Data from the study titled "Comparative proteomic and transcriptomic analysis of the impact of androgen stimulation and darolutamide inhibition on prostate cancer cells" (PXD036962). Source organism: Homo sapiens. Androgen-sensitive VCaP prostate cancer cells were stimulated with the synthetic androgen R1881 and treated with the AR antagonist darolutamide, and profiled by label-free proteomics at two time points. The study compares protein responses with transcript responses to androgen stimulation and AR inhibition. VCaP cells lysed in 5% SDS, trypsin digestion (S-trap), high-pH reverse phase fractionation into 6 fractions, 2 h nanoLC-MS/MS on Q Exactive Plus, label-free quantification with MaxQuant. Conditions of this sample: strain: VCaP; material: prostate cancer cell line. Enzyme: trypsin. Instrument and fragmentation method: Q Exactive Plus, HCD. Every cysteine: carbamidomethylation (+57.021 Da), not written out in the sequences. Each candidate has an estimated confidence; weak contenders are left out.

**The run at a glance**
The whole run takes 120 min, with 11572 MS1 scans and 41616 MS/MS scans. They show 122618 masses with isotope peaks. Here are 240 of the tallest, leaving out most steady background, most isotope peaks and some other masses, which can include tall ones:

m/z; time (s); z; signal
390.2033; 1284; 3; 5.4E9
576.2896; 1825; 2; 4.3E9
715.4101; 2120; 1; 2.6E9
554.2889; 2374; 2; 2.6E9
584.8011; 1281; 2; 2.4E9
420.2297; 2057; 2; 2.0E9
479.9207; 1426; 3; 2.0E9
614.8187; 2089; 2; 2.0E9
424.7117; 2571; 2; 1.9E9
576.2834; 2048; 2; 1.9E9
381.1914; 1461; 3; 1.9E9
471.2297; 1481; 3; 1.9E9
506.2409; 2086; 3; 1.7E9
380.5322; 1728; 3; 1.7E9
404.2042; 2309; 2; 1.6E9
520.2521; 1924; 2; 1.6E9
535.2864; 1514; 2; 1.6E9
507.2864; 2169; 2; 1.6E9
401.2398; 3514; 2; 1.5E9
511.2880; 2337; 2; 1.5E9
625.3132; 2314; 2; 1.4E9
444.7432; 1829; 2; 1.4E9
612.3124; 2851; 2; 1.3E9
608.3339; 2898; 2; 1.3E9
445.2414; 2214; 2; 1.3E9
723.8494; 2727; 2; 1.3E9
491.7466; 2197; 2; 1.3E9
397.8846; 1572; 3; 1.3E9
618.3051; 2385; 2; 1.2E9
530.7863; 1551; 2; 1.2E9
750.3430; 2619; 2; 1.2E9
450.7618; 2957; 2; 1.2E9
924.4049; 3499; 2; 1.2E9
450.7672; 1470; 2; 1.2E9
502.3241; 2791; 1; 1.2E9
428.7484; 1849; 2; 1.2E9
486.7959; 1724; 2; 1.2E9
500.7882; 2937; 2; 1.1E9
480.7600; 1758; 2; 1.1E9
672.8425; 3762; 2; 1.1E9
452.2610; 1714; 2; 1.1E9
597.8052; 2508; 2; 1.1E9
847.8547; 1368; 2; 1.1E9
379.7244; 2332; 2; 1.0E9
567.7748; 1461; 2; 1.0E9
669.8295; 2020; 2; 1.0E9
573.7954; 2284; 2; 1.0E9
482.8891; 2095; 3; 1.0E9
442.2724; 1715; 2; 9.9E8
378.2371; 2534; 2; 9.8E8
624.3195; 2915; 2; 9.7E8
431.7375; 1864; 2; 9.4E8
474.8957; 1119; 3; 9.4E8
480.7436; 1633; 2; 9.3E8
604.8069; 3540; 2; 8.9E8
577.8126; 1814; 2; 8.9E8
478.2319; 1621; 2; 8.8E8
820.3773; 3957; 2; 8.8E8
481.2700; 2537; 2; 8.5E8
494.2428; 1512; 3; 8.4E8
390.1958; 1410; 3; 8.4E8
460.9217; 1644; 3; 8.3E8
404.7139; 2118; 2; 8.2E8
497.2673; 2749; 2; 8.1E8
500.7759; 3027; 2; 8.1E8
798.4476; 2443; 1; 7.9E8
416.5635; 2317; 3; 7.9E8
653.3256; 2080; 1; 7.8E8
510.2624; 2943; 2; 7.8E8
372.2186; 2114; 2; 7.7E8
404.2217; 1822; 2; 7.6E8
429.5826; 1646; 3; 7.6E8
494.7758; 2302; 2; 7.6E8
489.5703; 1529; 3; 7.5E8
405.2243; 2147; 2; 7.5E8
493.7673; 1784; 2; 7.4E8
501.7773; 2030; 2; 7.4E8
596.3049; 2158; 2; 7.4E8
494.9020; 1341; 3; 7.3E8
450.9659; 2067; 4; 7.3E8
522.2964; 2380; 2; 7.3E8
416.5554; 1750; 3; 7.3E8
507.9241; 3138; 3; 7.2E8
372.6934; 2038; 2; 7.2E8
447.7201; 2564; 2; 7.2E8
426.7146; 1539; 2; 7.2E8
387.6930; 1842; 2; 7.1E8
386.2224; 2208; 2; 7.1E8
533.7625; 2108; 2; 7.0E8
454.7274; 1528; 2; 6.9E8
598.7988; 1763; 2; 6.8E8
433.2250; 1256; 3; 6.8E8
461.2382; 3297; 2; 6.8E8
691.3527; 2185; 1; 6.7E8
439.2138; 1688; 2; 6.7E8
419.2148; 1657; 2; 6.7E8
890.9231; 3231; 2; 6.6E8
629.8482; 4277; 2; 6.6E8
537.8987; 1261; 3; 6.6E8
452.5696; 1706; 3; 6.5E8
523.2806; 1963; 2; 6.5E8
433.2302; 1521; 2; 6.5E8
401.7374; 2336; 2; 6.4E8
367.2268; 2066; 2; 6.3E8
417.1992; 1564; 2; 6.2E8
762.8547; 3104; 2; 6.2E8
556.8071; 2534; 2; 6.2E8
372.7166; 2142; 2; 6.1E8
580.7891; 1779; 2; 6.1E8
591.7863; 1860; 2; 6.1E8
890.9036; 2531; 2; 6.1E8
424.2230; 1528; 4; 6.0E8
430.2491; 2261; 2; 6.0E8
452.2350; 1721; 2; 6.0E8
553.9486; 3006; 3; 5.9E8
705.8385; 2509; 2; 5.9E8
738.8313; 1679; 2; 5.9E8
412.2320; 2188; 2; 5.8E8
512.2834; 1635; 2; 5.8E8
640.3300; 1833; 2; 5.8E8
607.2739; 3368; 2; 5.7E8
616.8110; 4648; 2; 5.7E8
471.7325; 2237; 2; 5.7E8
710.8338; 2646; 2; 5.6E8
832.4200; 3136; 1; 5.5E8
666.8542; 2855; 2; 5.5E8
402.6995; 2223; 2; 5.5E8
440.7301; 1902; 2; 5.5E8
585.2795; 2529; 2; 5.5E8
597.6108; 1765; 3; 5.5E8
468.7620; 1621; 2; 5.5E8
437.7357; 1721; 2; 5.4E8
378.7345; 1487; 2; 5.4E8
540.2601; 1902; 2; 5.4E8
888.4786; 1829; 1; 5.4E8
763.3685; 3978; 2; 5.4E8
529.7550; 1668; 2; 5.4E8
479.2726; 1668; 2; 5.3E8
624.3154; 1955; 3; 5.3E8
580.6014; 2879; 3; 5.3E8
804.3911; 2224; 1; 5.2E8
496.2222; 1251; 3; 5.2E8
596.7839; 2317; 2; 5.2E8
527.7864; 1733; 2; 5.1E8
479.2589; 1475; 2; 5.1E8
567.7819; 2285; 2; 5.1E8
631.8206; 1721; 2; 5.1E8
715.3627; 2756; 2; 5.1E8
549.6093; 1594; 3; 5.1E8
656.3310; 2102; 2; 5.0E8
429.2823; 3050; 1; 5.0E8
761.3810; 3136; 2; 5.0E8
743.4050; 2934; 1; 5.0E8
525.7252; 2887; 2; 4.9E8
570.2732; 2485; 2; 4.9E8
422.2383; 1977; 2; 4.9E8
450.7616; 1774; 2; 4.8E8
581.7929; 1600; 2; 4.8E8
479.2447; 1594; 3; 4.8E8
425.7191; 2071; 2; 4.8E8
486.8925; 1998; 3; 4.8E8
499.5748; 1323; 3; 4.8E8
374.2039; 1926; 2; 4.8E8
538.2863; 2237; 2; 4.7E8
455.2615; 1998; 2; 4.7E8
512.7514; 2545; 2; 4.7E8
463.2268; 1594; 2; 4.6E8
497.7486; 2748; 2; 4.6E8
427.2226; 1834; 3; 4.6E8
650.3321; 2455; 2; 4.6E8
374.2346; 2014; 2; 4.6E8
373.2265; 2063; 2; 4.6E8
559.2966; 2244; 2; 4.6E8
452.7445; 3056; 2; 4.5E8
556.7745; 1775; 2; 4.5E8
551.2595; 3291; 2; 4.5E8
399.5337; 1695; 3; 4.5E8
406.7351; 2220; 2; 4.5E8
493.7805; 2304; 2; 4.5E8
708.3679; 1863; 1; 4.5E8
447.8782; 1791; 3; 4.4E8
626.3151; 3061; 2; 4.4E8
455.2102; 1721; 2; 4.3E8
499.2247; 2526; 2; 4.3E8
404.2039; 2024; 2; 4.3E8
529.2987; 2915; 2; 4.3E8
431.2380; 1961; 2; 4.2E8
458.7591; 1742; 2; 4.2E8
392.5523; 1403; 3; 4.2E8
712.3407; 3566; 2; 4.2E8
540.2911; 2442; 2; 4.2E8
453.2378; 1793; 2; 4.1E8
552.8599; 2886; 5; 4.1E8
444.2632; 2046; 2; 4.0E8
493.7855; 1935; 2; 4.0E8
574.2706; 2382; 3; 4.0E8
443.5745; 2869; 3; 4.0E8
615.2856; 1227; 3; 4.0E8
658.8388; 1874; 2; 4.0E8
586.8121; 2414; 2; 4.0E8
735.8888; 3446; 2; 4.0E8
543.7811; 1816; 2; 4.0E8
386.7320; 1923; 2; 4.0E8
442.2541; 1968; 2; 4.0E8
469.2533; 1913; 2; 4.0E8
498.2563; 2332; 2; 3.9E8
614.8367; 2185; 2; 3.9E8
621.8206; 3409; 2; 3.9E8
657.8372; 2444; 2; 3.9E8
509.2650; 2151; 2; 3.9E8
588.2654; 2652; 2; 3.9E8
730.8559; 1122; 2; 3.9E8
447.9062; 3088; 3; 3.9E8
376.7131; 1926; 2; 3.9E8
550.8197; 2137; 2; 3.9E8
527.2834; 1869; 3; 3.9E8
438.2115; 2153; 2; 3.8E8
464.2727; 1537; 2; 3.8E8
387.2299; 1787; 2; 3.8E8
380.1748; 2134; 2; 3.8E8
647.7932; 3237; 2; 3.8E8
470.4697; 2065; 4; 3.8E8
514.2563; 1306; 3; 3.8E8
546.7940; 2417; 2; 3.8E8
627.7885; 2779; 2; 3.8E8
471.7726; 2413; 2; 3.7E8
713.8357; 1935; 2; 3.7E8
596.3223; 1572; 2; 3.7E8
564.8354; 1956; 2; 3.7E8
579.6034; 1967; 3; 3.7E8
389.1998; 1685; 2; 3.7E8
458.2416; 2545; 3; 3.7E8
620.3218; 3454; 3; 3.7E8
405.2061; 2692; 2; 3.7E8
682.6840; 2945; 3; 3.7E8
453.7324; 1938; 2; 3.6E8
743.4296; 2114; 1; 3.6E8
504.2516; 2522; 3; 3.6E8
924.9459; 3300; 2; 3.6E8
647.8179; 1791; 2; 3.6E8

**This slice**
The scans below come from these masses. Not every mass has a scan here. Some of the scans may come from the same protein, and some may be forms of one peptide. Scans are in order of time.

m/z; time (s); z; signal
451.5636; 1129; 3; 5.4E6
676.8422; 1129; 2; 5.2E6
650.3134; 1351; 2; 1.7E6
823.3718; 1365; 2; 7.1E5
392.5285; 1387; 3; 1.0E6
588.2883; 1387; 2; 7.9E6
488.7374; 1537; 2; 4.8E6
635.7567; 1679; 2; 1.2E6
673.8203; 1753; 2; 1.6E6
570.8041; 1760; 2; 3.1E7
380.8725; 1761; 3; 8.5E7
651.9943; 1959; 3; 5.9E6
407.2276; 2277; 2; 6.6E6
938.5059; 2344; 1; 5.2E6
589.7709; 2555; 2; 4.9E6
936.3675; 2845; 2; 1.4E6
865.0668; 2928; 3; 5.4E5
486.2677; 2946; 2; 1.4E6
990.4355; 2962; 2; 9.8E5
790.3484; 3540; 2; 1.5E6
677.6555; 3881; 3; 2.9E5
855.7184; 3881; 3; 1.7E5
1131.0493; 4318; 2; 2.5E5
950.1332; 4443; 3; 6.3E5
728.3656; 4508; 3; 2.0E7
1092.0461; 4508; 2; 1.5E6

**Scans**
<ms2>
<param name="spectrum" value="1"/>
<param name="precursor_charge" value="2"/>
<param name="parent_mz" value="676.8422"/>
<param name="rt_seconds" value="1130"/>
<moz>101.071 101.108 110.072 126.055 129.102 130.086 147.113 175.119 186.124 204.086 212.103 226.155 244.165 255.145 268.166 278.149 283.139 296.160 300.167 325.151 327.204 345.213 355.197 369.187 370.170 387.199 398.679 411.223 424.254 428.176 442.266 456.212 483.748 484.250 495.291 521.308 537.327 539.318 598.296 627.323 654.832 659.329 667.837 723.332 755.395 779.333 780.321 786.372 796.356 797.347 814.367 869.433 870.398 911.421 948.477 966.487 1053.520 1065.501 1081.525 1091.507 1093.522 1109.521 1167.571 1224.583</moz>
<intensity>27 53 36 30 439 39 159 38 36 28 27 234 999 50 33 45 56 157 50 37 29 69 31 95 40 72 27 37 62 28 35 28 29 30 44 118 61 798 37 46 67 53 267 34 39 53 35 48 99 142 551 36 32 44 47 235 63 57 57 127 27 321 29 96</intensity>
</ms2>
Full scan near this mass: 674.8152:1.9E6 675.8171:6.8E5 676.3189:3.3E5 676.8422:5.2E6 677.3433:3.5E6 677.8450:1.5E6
Assigned peaks:
244.165 → y2+
539.318 → y5+
814.367 → b8+
129.102 → y1-H2O+
1109.521 → b11+
667.837 → parent-H2O++
966.487 → y9+
226.155 → y2-H2O+
147.113 → y1+
296.160 → internal-PPT
797.347 → b8-NH3+
1091.507 → b11-H2O+
521.308 → y5-H2O+
796.356 → b8-H2O+
1224.583 → y12+
369.187 → b4-H2O+
387.199 → b4+
345.213 → y3+
1053.520 → y10+
424.254 → y4-H2O+
1081.525 → a11+
283.139 → b3-NH3+
101.108 → a1+
300.167 → b3+
786.372 → a8+
948.477 → y9-H2O+
278.149 → internal-PPT-H2O
911.421 → b9+
370.170 → b4-NH3+
130.086 → y1-NH3+
755.395 → y7+
598.296 → b6+
869.433 → y8+
186.124 → b2+
442.266 → y4+
484.250 → b5+
327.204 → y3-H2O+
483.748 → y9++
1167.571 → y11+
428.176 → internal-PNSE
456.212 → b9++
212.103 → internal-PN
398.679 → b8-H2O++
Top hit: KGNSPNSEPPTPK
Chance of being right: 0.99

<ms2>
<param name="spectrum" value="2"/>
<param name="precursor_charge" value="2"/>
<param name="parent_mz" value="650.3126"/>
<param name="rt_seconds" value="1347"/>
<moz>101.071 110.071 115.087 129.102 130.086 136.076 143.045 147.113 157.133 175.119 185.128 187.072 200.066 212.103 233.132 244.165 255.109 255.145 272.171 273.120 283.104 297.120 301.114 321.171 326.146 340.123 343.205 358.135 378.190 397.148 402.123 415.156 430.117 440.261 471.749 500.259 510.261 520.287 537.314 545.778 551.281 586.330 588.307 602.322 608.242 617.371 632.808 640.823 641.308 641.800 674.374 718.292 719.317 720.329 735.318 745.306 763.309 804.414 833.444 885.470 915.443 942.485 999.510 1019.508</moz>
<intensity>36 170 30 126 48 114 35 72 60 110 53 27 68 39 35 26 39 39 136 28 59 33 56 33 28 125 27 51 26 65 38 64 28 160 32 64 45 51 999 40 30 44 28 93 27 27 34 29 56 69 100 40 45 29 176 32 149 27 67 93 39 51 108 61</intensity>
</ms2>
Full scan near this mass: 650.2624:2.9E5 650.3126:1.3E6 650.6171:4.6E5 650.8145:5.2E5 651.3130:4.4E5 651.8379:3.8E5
Assigned peaks:
537.314 → y5+
735.318 → a9+
110.071 → imm H
440.261 → y4+
763.309 → b9+
272.171 → y2+
340.123 → b5-H2O+
175.119 → y1+
999.510 → y10+
674.374 → y6+
885.470 → y8+
641.800 → parent-NH3++
200.066 → b3+
397.148 → b6-H2O+
500.259 → y10++
415.156 → b6+
283.104 → b4-H2O+
641.308 → parent-H2O++
301.114 → b4+
942.485 → y9+
520.287 → y5-NH3+
358.135 → b5+
212.103 → internal-PN
255.145 → y2-NH3+
143.045 → b2+
745.306 → b9-H2O+
471.749 → y9++
326.146 → internal-GGPN
273.120 → a4+
608.242 → b8-H2O+
343.205 → y3+
Top hit: [Formyl]-GGGTGGPNHPPAPR
Chance of being right: 0.85
Also possible: anything else (0.15)

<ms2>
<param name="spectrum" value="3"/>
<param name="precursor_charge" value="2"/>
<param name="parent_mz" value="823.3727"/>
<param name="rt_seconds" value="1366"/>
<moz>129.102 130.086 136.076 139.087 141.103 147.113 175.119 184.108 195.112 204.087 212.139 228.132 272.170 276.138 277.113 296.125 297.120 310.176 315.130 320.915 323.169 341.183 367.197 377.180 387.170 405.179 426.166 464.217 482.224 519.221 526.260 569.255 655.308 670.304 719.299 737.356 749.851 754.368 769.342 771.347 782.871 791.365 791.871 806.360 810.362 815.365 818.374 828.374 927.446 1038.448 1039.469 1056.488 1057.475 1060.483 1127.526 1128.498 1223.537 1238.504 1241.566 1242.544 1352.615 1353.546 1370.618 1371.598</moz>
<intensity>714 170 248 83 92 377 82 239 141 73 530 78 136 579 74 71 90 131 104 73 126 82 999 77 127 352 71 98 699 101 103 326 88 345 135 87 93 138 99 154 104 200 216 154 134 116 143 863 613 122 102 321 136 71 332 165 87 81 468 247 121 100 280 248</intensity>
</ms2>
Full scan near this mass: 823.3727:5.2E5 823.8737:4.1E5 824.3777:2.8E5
Assigned peaks:
367.197 → y3+
828.374 → y8+
129.102 → y1-H2O+
482.224 → y4+
927.446 → y9+
276.138 → b2+
212.139 → b2-CH4SO+
1241.566 → y12+
147.113 → y1+
405.179 → b3+
670.304 → y6+
1127.526 → y11+
569.255 → y5+
1056.488 → y10+
1370.618 → y13+
136.076 → imm Y
130.086 → y1-NH3+
771.347 → y7+
818.374 → b7+
754.368 → b7-CH4SO+
719.299 → b6+
810.362 → y8-H2O+
310.176 → y2+
387.170 → b3-H2O+
1352.615 → y13-H2O+
315.130 → internal-ENA
526.260 → b5-CH4SO+
1039.469 → y10-NH3+
519.221 → b4+
464.217 → y9++
749.851 → y14++
297.120 → internal-ENA-H2O
655.308 → b6-CH4SO+
1223.537 → y12-H2O+
341.183 → b3-CH4SO+
377.180 → a3+
Top hit: M[Oxidation]KENAEVGTTSN[Deamidated]GYK
Chance of being right: 0.99

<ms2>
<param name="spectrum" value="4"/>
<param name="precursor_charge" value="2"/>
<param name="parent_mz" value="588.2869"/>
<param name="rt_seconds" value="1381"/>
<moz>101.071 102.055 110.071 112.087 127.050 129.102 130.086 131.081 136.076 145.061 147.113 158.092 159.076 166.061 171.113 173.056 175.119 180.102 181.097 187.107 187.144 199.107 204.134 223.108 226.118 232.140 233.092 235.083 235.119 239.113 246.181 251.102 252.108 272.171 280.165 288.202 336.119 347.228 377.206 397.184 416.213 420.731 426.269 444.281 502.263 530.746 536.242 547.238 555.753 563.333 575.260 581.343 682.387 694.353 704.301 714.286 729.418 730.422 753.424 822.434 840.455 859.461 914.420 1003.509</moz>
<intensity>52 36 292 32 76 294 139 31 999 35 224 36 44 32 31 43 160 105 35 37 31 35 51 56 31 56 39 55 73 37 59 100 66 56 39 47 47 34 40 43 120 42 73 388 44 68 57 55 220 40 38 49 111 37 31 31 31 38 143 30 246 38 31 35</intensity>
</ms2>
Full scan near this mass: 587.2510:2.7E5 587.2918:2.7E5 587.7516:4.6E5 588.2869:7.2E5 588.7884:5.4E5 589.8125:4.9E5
Assigned peaks:
136.076 → imm Y
444.281 → y4+
129.102 → y1-H2O+
110.071 → imm H
840.455 → y8+
147.113 → y1+
753.424 → y7+
130.086 → y1-NH3+
682.387 → y6+
251.102 → internal-YS
426.269 → y4-H2O+
235.119 → internal-HP
246.181 → y2+
223.108 → internal-YS-CO
581.343 → y5+
336.119 → b3+
159.076 → internal-SA
502.263 → y9++
397.184 → internal-SATH
173.056 → b2+
420.731 → y8++
563.333 → y5-H2O+
233.092 → internal-YS-H2O
239.113 → internal-TH
199.107 → internal-PT
145.061 → a2+
181.097 → internal-PT-H2O
347.228 → y3+
131.081 → internal-SA-CO
714.286 → b7-H2O+
171.113 → internal-PT-CO
Top hit: GDYSATHPTVK
Chance of being right: 0.99

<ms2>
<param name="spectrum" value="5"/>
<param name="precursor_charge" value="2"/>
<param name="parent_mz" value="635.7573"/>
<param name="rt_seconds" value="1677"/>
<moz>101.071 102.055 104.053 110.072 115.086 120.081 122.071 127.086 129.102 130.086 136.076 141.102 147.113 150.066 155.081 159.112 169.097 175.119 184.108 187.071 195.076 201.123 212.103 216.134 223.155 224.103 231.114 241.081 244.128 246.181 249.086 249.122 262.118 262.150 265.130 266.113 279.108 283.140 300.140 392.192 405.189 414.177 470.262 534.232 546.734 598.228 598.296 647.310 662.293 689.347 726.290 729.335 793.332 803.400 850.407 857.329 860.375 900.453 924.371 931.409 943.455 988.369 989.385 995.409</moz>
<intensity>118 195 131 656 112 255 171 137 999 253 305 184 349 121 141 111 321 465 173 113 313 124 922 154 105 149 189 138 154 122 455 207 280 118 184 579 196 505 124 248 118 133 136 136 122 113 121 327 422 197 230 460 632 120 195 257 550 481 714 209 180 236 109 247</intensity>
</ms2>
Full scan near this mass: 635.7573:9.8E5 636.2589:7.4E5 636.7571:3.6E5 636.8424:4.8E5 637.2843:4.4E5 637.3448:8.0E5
Assigned peaks:
212.103 → b2+
924.371 → y7-CH4SO+
793.332 → y6-CH4SO+
266.113 → b3-NH3+
283.140 → b3+
175.119 → y1+
662.293 → y5-CH4SO+
195.076 → b2-NH3+
857.329 → y6+
995.409 → y8-CH4SO+
988.369 → y7+
726.290 → y5+
102.055 → imm E
265.130 → b3-H2O+
184.108 → a2+
534.232 → y4-CH4SO+
414.177 → b4+
104.053 → imm M
300.140 → internal-PAM
405.189 → y3-CH4SO+
101.071 → imm Q
598.228 → y4+
Top hit: NPAMMQEM[Oxidation]M[Oxidation]R
Chance of being right: 0.98

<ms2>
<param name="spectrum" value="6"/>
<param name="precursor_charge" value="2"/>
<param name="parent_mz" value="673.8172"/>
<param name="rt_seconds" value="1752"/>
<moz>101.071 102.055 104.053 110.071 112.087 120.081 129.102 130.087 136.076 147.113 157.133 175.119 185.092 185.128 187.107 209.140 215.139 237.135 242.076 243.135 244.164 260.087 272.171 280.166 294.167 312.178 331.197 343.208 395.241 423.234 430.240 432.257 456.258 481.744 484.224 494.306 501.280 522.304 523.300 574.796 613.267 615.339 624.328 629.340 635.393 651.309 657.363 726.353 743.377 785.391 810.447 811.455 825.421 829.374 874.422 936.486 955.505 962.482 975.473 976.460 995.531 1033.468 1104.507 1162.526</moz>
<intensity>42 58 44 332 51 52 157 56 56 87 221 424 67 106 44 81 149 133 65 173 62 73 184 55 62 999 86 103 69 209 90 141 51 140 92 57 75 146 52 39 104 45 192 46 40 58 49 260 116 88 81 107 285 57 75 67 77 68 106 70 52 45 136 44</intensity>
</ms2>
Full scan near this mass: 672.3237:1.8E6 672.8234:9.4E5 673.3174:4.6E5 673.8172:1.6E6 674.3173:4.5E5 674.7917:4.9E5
Assigned peaks:
175.119 → y1+
726.353 → y7-NH3+
243.135 → b2+
215.139 → a2+
1104.507 → y10+
743.377 → y7+
975.473 → y9+
343.208 → y3+
430.240 → y4+
501.280 → y5+
874.422 → y8+
102.055 → imm E
112.087 → imm R-NH3
629.340 → y6+
104.053 → imm M
101.071 → imm Q
Top hit: IEETMNQASPAR
Chance of being right: 0.90

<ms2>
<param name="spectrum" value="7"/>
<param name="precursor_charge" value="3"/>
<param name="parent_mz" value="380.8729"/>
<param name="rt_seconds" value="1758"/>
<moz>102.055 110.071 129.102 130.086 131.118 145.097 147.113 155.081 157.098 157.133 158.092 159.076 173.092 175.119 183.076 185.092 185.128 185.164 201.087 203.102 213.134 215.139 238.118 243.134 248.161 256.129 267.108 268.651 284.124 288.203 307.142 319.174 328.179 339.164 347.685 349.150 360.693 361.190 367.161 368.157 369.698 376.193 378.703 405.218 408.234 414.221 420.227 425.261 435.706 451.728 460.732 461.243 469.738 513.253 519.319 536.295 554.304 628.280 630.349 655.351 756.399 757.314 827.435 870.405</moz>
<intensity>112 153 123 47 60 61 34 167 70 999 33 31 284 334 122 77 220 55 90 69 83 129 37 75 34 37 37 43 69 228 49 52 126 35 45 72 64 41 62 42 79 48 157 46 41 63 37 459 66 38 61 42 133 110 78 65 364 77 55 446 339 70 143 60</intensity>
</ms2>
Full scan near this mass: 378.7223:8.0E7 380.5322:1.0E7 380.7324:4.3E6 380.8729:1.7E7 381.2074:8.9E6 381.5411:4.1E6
Assigned peaks:
157.133 → a2+
425.261 → y3+
655.351 → y5+
554.304 → y4+
756.399 → y6+
175.119 → y1+
173.092 → internal-AT
288.203 → y2+
185.128 → b2+
155.081 → internal-AT-H2O
378.703 → y6++
110.071 → imm H
827.435 → y7+
469.738 → y8-H2O++
215.139 → internal-LE-CO
328.179 → y5++
183.076 → internal-EA-H2O
102.055 → imm E
201.087 → internal-EA
213.134 → y3++
369.698 → y6-H2O++
185.092 → internal-TT-H2O
243.134 → internal-LE
203.102 → internal-TT
536.295 → y4-H2O+
414.221 → y7++
145.097 → internal-AT-CO
319.174 → y5-H2O++
405.218 → y7-H2O++
268.651 → y4-H2O++
368.157 → internal-TEH
408.234 → y3-NH3+
267.108 → internal-EH
158.092 → y1-NH3+
Top hit: ALEATTEHIR
Chance of being right: 0.99
Likely also present: LGVIEDHSNR (3+), giving y3+ 376.193, y4+ 513.253, y5+ 628.280, y7+ 870.405

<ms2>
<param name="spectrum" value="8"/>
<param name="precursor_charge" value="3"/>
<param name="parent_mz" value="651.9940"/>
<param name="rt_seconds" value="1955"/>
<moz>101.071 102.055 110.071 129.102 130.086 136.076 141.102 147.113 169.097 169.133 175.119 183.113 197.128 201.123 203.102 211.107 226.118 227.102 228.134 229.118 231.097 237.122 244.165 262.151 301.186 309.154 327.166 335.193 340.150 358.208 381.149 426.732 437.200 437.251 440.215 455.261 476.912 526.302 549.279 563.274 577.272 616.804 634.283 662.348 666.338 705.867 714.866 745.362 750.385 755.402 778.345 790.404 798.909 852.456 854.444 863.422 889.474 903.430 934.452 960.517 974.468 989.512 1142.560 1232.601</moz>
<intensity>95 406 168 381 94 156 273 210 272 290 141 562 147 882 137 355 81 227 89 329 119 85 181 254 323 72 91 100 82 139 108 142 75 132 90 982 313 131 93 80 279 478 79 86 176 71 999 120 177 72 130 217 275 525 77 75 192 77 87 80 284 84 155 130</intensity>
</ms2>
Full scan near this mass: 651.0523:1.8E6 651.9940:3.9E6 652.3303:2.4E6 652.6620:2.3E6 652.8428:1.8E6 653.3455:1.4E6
Assigned peaks:
714.866 → y16++
455.261 → y5+
201.123 → a2+
852.456 → y10+
616.804 → y14++
102.055 → a1+
129.102 → y1-H2O+
211.107 → b2-H2O+
229.118 → b2+
301.186 → y3+
169.133 → internal-PV-CO
577.272 → internal-PVGGEH
798.909 → y18++
141.102 → internal-PA-CO
169.097 → internal-PA
227.102 → internal-EP
147.113 → y1+
750.385 → y17++
666.338 → y15++
110.071 → imm H
197.128 → internal-PV
426.732 → y10++
358.208 → y4+
526.302 → y6+
1232.601 → y14+
381.149 → internal-GGEH
130.086 → y1-NH3+
327.166 → internal-PSAA
440.215 → internal-PVGGE
228.134 → y5++
989.512 → y11+
340.150 → b3-H2O+
226.118 → internal-APG
437.200 → b4-H2O+
309.154 → internal-PGPG
755.402 → y9+
Top hit: EVEPAPVGGEHPSAAAPGPGK
Chance of being right: 0.99
Likely also present: VGSTAVQVTSAER (2+), giving y1+ 175.119, y5+ 563.274, y6+ 662.348, y7+ 790.404, y8+ 889.474

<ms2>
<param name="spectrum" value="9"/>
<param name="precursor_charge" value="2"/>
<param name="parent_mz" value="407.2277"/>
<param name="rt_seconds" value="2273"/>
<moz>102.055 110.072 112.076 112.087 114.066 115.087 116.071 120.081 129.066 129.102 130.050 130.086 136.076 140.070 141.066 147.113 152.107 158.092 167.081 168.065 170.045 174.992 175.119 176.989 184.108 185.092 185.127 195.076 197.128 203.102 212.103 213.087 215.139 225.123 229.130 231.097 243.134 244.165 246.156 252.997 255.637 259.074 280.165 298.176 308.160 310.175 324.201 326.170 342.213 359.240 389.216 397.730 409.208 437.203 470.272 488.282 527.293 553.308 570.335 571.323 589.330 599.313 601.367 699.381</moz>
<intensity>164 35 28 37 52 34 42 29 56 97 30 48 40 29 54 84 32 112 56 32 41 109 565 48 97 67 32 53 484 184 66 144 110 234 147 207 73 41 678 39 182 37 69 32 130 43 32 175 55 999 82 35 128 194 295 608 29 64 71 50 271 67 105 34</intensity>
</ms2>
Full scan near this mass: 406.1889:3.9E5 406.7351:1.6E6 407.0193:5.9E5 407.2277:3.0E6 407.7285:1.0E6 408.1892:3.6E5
Assigned peaks:
359.240 → y3+
246.156 → y2+
488.282 → y4+
175.119 → y1+
197.128 → internal-TL-H2O
470.272 → y4-H2O+
225.123 → internal-LE-H2O
437.203 → b4-H2O+
326.170 → b3+
102.055 → imm E
229.130 → y2-NH3+
213.087 → b2+
308.160 → b3-H2O+
158.092 → y1-NH3+
215.139 → internal-TL
601.367 → y5+
243.134 → internal-LE
185.092 → a2+
342.213 → y3-NH3+
195.076 → b2-H2O+
112.087 → imm R-NH3
298.176 → a3+
185.127 → internal-LA
Top hit: [Gln->pyro-Glu]-QTLELAR
Chance of being right: 0.50
Also possible: [Gln->pyro-Glu]-QTLEIAR (0.50)
I/L variants: identical fragment masses.

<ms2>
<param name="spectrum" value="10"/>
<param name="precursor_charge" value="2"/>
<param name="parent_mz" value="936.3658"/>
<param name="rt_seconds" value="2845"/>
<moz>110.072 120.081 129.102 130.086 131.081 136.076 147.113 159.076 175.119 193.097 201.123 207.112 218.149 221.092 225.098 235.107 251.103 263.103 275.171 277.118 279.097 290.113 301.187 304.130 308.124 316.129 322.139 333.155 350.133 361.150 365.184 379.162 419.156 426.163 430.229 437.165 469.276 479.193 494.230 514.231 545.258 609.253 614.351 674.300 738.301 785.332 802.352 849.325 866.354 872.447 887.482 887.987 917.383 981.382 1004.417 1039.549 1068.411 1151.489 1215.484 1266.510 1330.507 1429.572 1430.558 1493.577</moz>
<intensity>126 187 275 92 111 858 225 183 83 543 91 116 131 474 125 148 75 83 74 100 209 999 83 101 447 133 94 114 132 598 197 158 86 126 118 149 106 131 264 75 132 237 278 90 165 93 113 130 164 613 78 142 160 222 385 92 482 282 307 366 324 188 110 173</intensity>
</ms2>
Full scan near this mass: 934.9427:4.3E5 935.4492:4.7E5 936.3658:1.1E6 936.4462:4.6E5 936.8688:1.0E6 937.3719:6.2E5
Assigned peaks:
290.113 → b3-H2O+
136.076 → imm Y
361.150 → b4-H2O+
193.097 → a2+
1068.411 → y9+
221.092 → b2+
308.124 → b3+
1004.417 → y9-CH4SO+
1266.510 → y11-CH4SO+
1330.507 → y11+
1215.484 → y10+
1151.489 → y10-CH4SO+
129.102 → y1-H2O+
494.230 → y4+
609.253 → y5+
147.113 → y1+
981.382 → y8+
279.097 → internal-YD
365.184 → y3+
1429.572 → y12-CH4SO+
120.081 → imm F
159.076 → internal-SA
1493.577 → y12+
738.301 → y6+
866.354 → y7+
917.383 → y8-CH4SO+
379.162 → b4+
437.165 → internal-SAYD
235.107 → internal-AY
545.258 → y5-CH4SO+
350.133 → internal-AYD
218.149 → y2+
849.325 → y7-NH3+
426.163 → internal-YDF
430.229 → y4-CH4SO+
207.112 → internal-AY-CO
802.352 → y7-CH4SO+
131.081 → internal-SA-CO
304.130 → internal-YSA-H2O
322.139 → internal-YSA
130.086 → y1-NH3+
201.123 → y2-NH3+
674.300 → y6-CH4SO+
301.187 → y3-CH4SO+
263.103 → internal-DF
251.103 → internal-YS
Top hit: GYSAYDFSDQEDEM[Oxidation]AK
Chance of being right: 0.99

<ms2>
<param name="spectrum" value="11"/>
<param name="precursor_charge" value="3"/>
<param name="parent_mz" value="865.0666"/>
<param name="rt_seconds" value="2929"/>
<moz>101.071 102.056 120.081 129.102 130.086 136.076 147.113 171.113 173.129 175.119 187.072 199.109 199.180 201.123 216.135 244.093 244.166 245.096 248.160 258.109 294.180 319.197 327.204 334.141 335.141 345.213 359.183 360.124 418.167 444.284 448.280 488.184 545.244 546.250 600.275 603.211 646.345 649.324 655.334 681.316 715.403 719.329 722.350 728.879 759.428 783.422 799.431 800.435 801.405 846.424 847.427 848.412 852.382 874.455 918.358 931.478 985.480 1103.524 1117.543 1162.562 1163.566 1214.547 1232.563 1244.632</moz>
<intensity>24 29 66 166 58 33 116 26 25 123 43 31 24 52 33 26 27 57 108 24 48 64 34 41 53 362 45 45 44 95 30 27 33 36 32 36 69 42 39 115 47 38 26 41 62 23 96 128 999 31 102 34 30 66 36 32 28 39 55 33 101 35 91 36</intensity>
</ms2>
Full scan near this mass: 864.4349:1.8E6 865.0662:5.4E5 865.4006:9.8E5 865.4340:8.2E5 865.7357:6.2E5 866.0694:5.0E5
Assigned peaks:
345.213 → y3+
129.102 → y1-H2O+
147.113 → y1+
681.316 → y12++
248.160 → y2+
799.431 → b8-NH3+
444.284 → y4+
1232.563 → b12+
646.345 → y6+
874.455 → y8+
759.428 → y7+
130.086 → y1-NH3+
1117.543 → y10+
715.403 → b7+
360.124 → internal-PM[Oxidation]D
649.324 → y12-CH4SO++
1103.524 → b11+
603.211 → internal-PM[Oxidation]DQD
1214.547 → b12-H2O+
327.204 → y3-H2O+
216.135 → b2+
931.478 → b9+
199.109 → b2-NH3+
102.056 → imm E
985.480 → y9-NH3+
488.184 → internal-PM[Oxidation]DQ
101.071 → imm Q
Top hit: SKLESGLTN[Deamidated]GDEPM[Oxidation]DQDLSDVPTK
Chance of being right: 0.90

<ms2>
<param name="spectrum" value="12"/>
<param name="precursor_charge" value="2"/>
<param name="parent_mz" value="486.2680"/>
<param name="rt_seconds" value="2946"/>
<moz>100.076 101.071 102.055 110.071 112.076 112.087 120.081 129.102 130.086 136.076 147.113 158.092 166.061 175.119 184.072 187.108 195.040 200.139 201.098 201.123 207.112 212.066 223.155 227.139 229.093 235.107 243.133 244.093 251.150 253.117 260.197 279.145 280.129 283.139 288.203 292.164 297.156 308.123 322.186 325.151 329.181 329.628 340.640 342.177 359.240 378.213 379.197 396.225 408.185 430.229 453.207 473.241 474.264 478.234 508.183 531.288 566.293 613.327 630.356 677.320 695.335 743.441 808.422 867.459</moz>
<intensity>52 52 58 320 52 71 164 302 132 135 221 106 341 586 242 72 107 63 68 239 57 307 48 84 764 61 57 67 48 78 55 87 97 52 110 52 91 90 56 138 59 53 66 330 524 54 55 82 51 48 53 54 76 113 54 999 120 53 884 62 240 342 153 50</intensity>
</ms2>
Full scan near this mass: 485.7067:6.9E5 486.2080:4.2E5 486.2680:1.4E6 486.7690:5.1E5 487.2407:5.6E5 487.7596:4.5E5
Assigned peaks:
531.288 → y5+
630.356 → y6+
229.093 → b2+
175.119 → y1+
359.240 → y3+
743.441 → y7+
342.177 → b3+
212.066 → b2-NH3+
325.151 → b3-NH3+
288.203 → y2+
158.092 → y1-NH3+
474.264 → y4+
112.087 → imm R-NH3
201.098 → a2+
244.093 → internal-GDA
613.327 → y6-NH3+
Top hit: NNLVGDALR
Chance of being right: 0.99

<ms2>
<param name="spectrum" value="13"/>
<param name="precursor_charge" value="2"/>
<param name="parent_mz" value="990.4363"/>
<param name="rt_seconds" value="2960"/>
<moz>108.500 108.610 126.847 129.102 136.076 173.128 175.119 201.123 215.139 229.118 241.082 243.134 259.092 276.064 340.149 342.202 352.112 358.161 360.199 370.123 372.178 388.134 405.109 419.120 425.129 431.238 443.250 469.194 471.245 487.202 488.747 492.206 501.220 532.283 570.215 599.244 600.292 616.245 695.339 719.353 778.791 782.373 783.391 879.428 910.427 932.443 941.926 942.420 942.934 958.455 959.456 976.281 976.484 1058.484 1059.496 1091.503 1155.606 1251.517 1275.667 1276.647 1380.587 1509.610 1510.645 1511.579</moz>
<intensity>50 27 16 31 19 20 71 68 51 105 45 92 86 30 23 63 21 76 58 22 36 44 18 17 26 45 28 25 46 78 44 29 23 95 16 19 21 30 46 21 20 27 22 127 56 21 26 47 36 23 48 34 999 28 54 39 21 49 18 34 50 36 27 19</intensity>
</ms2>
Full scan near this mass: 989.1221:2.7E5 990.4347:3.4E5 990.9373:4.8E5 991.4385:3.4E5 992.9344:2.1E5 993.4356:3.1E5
Assigned peaks:
976.484 → y9+
879.428 → y8+
229.118 → b2+
532.283 → y5+
243.134 → internal-LE
259.092 → internal-EE
487.202 → internal-DLEE
358.161 → internal-DLE
175.119 → y1+
201.123 → a2+
342.202 → b3+
360.199 → y3+
215.139 → internal-LE-CO
1380.587 → y12+
959.456 → y9-NH3+
471.245 → b4+
695.339 → y6+
431.238 → y4+
241.082 → internal-EE-H2O
388.134 → internal-EEE
488.747 → y9++
1091.503 → y10+
372.178 → internal-LEE
1509.610 → y13+
276.064 → internal-CD
443.250 → a4+
782.373 → y7+
340.149 → internal-DLE-H2O
501.220 → internal-LEEE
370.123 → internal-EEE-H2O
600.292 → b5+
136.076 → imm Y
405.109 → internal-ECD
419.120 → internal-EEC
Top hit: IDLEEECDPPSYTAGQR
Chance of being right: 0.99

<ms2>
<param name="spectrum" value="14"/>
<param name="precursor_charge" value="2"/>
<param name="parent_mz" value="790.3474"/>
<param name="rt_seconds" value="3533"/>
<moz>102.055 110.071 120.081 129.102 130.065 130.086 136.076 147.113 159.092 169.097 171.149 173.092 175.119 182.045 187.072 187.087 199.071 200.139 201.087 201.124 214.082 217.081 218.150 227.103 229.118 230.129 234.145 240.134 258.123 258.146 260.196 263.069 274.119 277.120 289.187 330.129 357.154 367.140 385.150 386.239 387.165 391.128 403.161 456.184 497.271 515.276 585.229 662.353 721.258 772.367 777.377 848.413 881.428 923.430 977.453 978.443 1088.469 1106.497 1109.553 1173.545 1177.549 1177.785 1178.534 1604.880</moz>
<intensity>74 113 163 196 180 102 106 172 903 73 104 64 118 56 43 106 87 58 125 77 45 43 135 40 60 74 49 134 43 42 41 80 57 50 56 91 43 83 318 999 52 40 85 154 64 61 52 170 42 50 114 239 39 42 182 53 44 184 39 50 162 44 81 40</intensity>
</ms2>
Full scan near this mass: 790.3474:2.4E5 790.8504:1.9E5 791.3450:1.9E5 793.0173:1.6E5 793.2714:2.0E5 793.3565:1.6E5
Assigned peaks:
386.239 → y4+
159.092 → imm W
385.150 → b3-H2O+
848.413 → y8+
129.102 → y1-H2O+
1106.497 → y10+
977.453 → y9+
147.113 → y1+
662.353 → y6+
120.081 → imm F
456.184 → b4-H2O+
218.150 → y2+
240.134 → internal-PAA
201.087 → internal-AE
777.377 → y7+
130.086 → y1-NH3+
330.129 → internal-AEE
199.071 → b2-H2O+
403.161 → b3+
201.124 → y2-NH3+
230.129 → internal-WA-CO
102.055 → a1+
169.097 → internal-PA
173.092 → internal-AE-CO
497.271 → y5-H2O+
515.276 → y5+
200.139 → y2-H2O+
274.119 → internal-SW
289.187 → y3+
387.165 → internal-WAE
585.229 → b5-H2O+
277.120 → internal-FE
187.072 → internal-AD
258.123 → internal-WA
217.081 → b2+
227.103 → internal-EP
Top hit: ESWAEEADFEPAAK
Chance of being right: 0.99

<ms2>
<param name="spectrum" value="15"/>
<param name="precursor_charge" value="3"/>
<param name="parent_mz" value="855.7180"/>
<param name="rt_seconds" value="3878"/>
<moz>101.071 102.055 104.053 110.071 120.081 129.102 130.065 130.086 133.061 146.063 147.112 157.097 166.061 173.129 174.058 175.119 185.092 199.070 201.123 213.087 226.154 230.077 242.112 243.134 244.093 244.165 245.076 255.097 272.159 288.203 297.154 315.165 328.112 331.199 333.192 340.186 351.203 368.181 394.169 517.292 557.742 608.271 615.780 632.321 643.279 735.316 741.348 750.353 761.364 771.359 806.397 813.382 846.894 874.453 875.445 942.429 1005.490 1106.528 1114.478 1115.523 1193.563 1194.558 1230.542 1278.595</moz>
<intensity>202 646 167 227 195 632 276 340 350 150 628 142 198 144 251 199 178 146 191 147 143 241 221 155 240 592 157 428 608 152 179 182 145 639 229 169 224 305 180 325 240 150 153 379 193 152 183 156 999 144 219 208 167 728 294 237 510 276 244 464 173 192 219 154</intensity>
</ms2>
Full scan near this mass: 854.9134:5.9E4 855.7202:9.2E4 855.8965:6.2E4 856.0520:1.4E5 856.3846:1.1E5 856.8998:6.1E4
Assigned peaks:
761.364 → y7+
874.453 → y8+
102.055 → imm E
331.199 → y3+
129.102 → y1-H2O+
147.112 → y1+
244.165 → y2+
1005.490 → y9+
632.321 → y6+
130.086 → y1-NH3+
517.292 → y5+
1106.528 → y10+
1114.478 → b10+
557.742 → b10++
942.429 → b8+
110.071 → imm H
813.382 → b7+
120.081 → imm F
643.279 → b5+
1194.558 → y11+ isotope
185.092 → internal-SP
1193.563 → y11+
104.053 → imm M
245.076 → internal-DE
243.134 → internal-LE
226.154 → y2-H2O+
157.097 → y3-H2O++
Top hit: [Formyl]-SKDHFGLEGDEESTMLEDSVSPK
Chance of being right: 0.60
Also possible: S[Formyl]KDHFGLEGDEESTMLEDSVSPK (0.05); SK[Formyl]DHFGLEGDEESTMLEDSVSPK (0.05); anything else (0.30)
Localization is not certain.

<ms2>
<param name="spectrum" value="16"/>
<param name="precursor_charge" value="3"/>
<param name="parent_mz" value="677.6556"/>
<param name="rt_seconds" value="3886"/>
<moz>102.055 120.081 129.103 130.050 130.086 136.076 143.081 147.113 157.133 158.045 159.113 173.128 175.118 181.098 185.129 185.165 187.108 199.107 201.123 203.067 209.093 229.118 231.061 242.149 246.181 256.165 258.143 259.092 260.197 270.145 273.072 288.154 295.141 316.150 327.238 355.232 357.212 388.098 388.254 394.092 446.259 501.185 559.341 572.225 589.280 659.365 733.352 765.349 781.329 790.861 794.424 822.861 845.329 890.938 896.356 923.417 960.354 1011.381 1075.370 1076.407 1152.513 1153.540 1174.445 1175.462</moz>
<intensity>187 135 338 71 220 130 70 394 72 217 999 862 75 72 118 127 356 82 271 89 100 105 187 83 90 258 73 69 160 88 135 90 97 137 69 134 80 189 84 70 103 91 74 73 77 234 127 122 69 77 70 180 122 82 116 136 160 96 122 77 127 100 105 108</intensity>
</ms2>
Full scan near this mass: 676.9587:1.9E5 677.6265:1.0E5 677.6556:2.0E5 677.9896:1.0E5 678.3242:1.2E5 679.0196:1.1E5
Assigned peaks:
159.113 → a2+
147.113 → y1+
187.108 → b2+
129.103 → y1-H2O+
130.086 → y1-NH3+
102.055 → imm E
822.861 → y13++
260.197 → y2+
316.150 → internal-TVD
136.076 → imm Y
733.352 → y12-CH4SO++
765.349 → y12++
288.154 → b3+
270.145 → b3-H2O+
589.280 → b6+
790.861 → y13-CH4SO++
794.424 → y6+
Top hit: SVTVDSM[Oxidation]DEEKIEEYLK
Chance of being right: 0.99

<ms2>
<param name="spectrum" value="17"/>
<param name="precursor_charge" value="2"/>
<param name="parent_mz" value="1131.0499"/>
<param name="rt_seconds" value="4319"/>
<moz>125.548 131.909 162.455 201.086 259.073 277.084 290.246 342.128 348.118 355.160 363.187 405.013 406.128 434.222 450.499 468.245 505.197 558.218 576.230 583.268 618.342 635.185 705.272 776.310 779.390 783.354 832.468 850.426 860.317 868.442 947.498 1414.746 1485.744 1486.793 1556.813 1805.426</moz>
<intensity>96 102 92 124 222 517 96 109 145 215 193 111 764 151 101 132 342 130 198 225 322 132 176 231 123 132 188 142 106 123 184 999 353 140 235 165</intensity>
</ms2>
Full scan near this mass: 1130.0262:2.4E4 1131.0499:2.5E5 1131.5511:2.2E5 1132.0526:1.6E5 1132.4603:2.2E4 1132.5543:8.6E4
Assigned peaks:
1414.746 → y13+
406.128 → b3+
277.084 → b2+
505.197 → b4+
618.342 → y6+
1556.813 → y15+
776.310 → b7+
583.268 → internal-PQELD
259.073 → b2-H2O+
355.160 → internal-PQE
576.230 → b5+
363.187 → y3+
832.468 → y8+
947.498 → y9+
705.272 → b6+
434.222 → y4+
783.354 → b8-CH4SO+
468.245 → internal-PQEL
558.218 → b5-H2O+
201.086 → internal-AE
342.128 → b3-CH4SO+
Top hit: M[Oxidation]EEVAEAAPQELDTIALASEK
Chance of being right: 0.99

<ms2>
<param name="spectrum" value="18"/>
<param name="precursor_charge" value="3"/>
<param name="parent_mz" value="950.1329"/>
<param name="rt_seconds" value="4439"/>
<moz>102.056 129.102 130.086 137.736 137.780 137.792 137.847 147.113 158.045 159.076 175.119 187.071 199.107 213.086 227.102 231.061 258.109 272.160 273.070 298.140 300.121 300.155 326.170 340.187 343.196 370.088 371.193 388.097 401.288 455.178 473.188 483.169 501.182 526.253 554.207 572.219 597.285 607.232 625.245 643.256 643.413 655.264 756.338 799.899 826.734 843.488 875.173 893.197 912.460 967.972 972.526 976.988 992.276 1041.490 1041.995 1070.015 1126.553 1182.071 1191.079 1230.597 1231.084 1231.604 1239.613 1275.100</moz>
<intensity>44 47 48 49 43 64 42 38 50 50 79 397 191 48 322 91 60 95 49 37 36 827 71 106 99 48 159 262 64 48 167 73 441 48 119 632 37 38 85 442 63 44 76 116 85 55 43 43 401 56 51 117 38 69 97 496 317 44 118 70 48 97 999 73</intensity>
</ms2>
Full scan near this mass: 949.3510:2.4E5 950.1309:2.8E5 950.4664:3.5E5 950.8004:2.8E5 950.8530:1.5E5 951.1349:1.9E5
Assigned peaks:
1239.613 → y21++
300.155 → b3+
1070.015 → y18++
912.460 → y15++
187.071 → b2+
227.102 → internal-PE
1126.553 → y19++
199.107 → internal-PE-CO
371.193 → b4+
1191.079 → y20++
976.988 → y16++
799.899 → y13++
340.187 → internal-PEL
343.196 → a4+
1231.604 → y10+ isotope
1041.995 → y17++ isotope
272.160 → a3+
175.119 → y1+
1275.100 → y22++
1230.597 → y10+
1041.490 → y17++
401.288 → y3+
643.413 → y5+
967.972 → y16-H2O++
843.488 → y7+
972.526 → y8+
159.076 → a2+
526.253 → internal-PELGE
1231.084 → y21-NH3++
1182.071 → y20-H2O++
102.056 → imm E
597.285 → b6+
298.140 → internal-APE
Top hit: GELAPELGEEPQPRDEEEAELELLR
Chance of being right: 0.99

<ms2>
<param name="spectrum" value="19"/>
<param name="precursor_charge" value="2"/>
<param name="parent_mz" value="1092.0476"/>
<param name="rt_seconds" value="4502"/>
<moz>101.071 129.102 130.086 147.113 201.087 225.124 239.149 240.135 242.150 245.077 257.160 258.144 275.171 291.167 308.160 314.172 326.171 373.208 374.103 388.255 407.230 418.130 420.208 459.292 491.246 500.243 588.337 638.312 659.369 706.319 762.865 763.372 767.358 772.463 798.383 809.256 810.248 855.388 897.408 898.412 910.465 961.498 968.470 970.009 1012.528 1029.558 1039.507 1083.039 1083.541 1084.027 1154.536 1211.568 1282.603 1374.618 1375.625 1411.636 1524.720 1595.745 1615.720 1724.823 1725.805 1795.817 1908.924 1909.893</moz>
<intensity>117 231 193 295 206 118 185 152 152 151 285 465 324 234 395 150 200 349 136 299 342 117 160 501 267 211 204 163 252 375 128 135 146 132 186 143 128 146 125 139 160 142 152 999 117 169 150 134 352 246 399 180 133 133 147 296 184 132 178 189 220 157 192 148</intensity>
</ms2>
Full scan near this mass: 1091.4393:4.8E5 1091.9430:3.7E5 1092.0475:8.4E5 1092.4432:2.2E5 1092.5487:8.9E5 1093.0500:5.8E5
Assigned peaks:
970.009 → y17++
459.292 → y4+
258.144 → y2-NH3+
1154.536 → b10+
706.319 → b12++
1083.541 → parent-NH3++
275.171 → y2+
388.255 → y3+
1411.636 → b12+
147.113 → y1+
257.160 → y2-H2O+
659.369 → y6+
129.102 → y1-H2O+
500.243 → b4+
201.087 → internal-AE
588.337 → y5+
130.086 → y1-NH3+
1908.924 → b17+
1724.823 → b15+
798.383 → b14++
1524.720 → b13+
1029.558 → y9+
1795.817 → b16+
968.470 → b8+
242.150 → internal-LQ
245.077 → b2+
1039.507 → b9+
314.172 → internal-EIA
855.388 → b7+
961.498 → y17-NH3++
898.412 → b16++
763.372 → b13++ isotope
1083.039 → parent-H2O++
1282.603 → b11+
772.463 → y7+
1595.745 → b14+
762.865 → b13++
1012.528 → y9-NH3+
101.071 → imm Q
Top hit: EDVRPEEIADQELAEALQK
Chance of being right: 0.99

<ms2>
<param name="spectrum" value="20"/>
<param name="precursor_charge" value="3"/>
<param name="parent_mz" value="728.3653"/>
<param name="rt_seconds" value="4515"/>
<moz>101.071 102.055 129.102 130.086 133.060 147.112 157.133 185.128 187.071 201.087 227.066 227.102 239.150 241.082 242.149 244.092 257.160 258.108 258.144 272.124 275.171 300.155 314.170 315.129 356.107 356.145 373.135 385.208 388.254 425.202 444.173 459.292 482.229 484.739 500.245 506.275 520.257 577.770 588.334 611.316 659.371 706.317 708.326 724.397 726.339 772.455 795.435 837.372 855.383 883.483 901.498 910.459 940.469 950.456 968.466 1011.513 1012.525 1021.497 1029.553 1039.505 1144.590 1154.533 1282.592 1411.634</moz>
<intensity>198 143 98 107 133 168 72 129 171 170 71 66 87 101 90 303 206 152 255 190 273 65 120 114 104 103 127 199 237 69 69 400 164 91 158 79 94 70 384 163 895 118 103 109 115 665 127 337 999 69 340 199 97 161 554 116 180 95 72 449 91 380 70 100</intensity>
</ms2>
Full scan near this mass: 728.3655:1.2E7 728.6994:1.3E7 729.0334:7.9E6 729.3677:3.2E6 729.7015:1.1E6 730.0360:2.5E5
The same neutral mass as scan 19, in a different charge state and at about the same time. Recurring here: that scan's y1+, y2+, y3+, y4+, y5+, y6+, y7+ and y9+.
Assigned peaks:
855.383 → b7+
659.371 → y6+
772.455 → y7+
968.466 → b8+
1039.505 → b9+
459.292 → y4+
588.334 → y5+
1154.533 → b10+
901.498 → y8+
837.372 → b7-H2O+
244.092 → internal-DQ
275.171 → y2+
258.144 → y2-NH3+
388.254 → y3+
257.160 → y2-H2O+
385.208 → internal-LAEA
101.071 → imm Q
272.124 → internal-AEA
1012.525 → y9-NH3+
187.071 → internal-AD
201.087 → internal-AE
147.112 → y1+
950.456 → b8-H2O+
500.245 → b4+
258.108 → internal-QE
102.055 → a1+
185.128 → internal-IA
373.135 → internal-DQE
314.170 → internal-EIA
706.317 → b12++
1011.513 → a9+
726.339 → b6+
315.129 → internal-ADQ
130.086 → y1-NH3+
708.326 → b6-H2O+
356.145 → internal-PEE
1411.634 → b12+
129.102 → y1-H2O+
940.469 → a8+
1021.497 → b9-H2O+
520.257 → b9++
484.739 → b8++
1144.590 → y10+
242.149 → internal-LQ
506.275 → y9-H2O++
157.133 → internal-IA-CO
1029.553 → y9+
227.066 → b2-H2O+
1282.592 → b11+
577.770 → b10++
883.483 → y8-H2O+
444.173 → internal-ADQE
227.102 → internal-PE
300.155 → internal-IAD
Top hit: EDVRPEEIADQELAEALQK
Chance of being right: 0.99

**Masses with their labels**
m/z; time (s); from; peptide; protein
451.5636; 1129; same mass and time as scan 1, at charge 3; KGNSPNSEPPTPK; PRRC2A
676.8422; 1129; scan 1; KGNSPNSEPPTPK; PRRC2A
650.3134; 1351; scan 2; [Formyl]-GGGTGGPNHPPAPR; PRRC2A
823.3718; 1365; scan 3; M[Oxidation]KENAEVGTTSN[Deamidated]GYK; DSC2
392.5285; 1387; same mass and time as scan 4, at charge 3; GDYSATHPTVK; HERC3
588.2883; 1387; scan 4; GDYSATHPTVK; HERC3
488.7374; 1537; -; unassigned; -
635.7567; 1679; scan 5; NPAMMQEM[Oxidation]M[Oxidation]R; UBQLN1 (or a close relative)
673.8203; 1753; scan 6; IEETMNQASPAR; CADPS2
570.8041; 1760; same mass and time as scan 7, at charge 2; ALEATTEHIR; TLN1
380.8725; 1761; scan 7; ALEATTEHIR; TLN1
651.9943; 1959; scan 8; EVEPAPVGGEHPSAAAPGPGK; RPUSD2
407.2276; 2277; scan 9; [Gln->pyro-Glu]-QTLELAR (I or L uncertain); UBQLN1 (or a close relative)
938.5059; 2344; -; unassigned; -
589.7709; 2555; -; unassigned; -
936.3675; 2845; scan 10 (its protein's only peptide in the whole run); GYSAYDFSDQEDEM[Oxidation]AK; CTSO (rests on one peptide)
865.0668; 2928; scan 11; SKLESGLTN[Deamidated]GDEPM[Oxidation]DQDLSDVPTK; CPSF2
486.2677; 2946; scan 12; NNLVGDALR; HERC3
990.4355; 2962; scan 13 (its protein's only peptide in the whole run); IDLEEECDPPSYTAGQR; BRF1 (rests on one peptide)
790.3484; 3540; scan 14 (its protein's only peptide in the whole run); ESWAEEADFEPAAK; ZNF618 (rests on one peptide)
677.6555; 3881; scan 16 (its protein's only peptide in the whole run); SVTVDSM[Oxidation]DEEKIEEYLK; GTF2E2 (rests on one peptide)
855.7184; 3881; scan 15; [Formyl]-SKDHFGLEGDEESTMLEDSVSPK (uncertain); TLN1, if the peptide is right
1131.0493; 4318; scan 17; M[Oxidation]EEVAEAAPQELDTIALASEK; RPUSD2
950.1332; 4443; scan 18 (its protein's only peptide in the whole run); GELAPELGEEPQPRDEEEAELELLR; POLD4 (rests on one peptide)
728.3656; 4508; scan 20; EDVRPEEIADQELAEALQK; DDI2
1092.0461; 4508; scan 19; EDVRPEEIADQELAEALQK; DDI2

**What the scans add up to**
- Scans 1 and 2: 2 peptides of Protein PRRC2A (PRRC2A, P48634). These scans cover residues 377-389 and 1067-1080 of its 2157 residues.
- Scans 4 and 12: 2 peptides of Probable E3 ubiquitin-protein ligase HERC3 (HERC3, Q15034). These scans cover residues 709-717 and 953-963 of its 1050 residues.
- Scans 5 and 9: 2 peptides of Ubiquilin-1 (UBQLN1, Q9UMX0). These scans cover residues 237-253 of its 589 residues. Each could also come from a close relative.
- Scans 8 and 17: 2 peptides of Pseudouridylate synthase RPUSD2 (RPUSD2, Q8IZ73). These scans cover residues 78-98 and 464-484 of its 545 residues.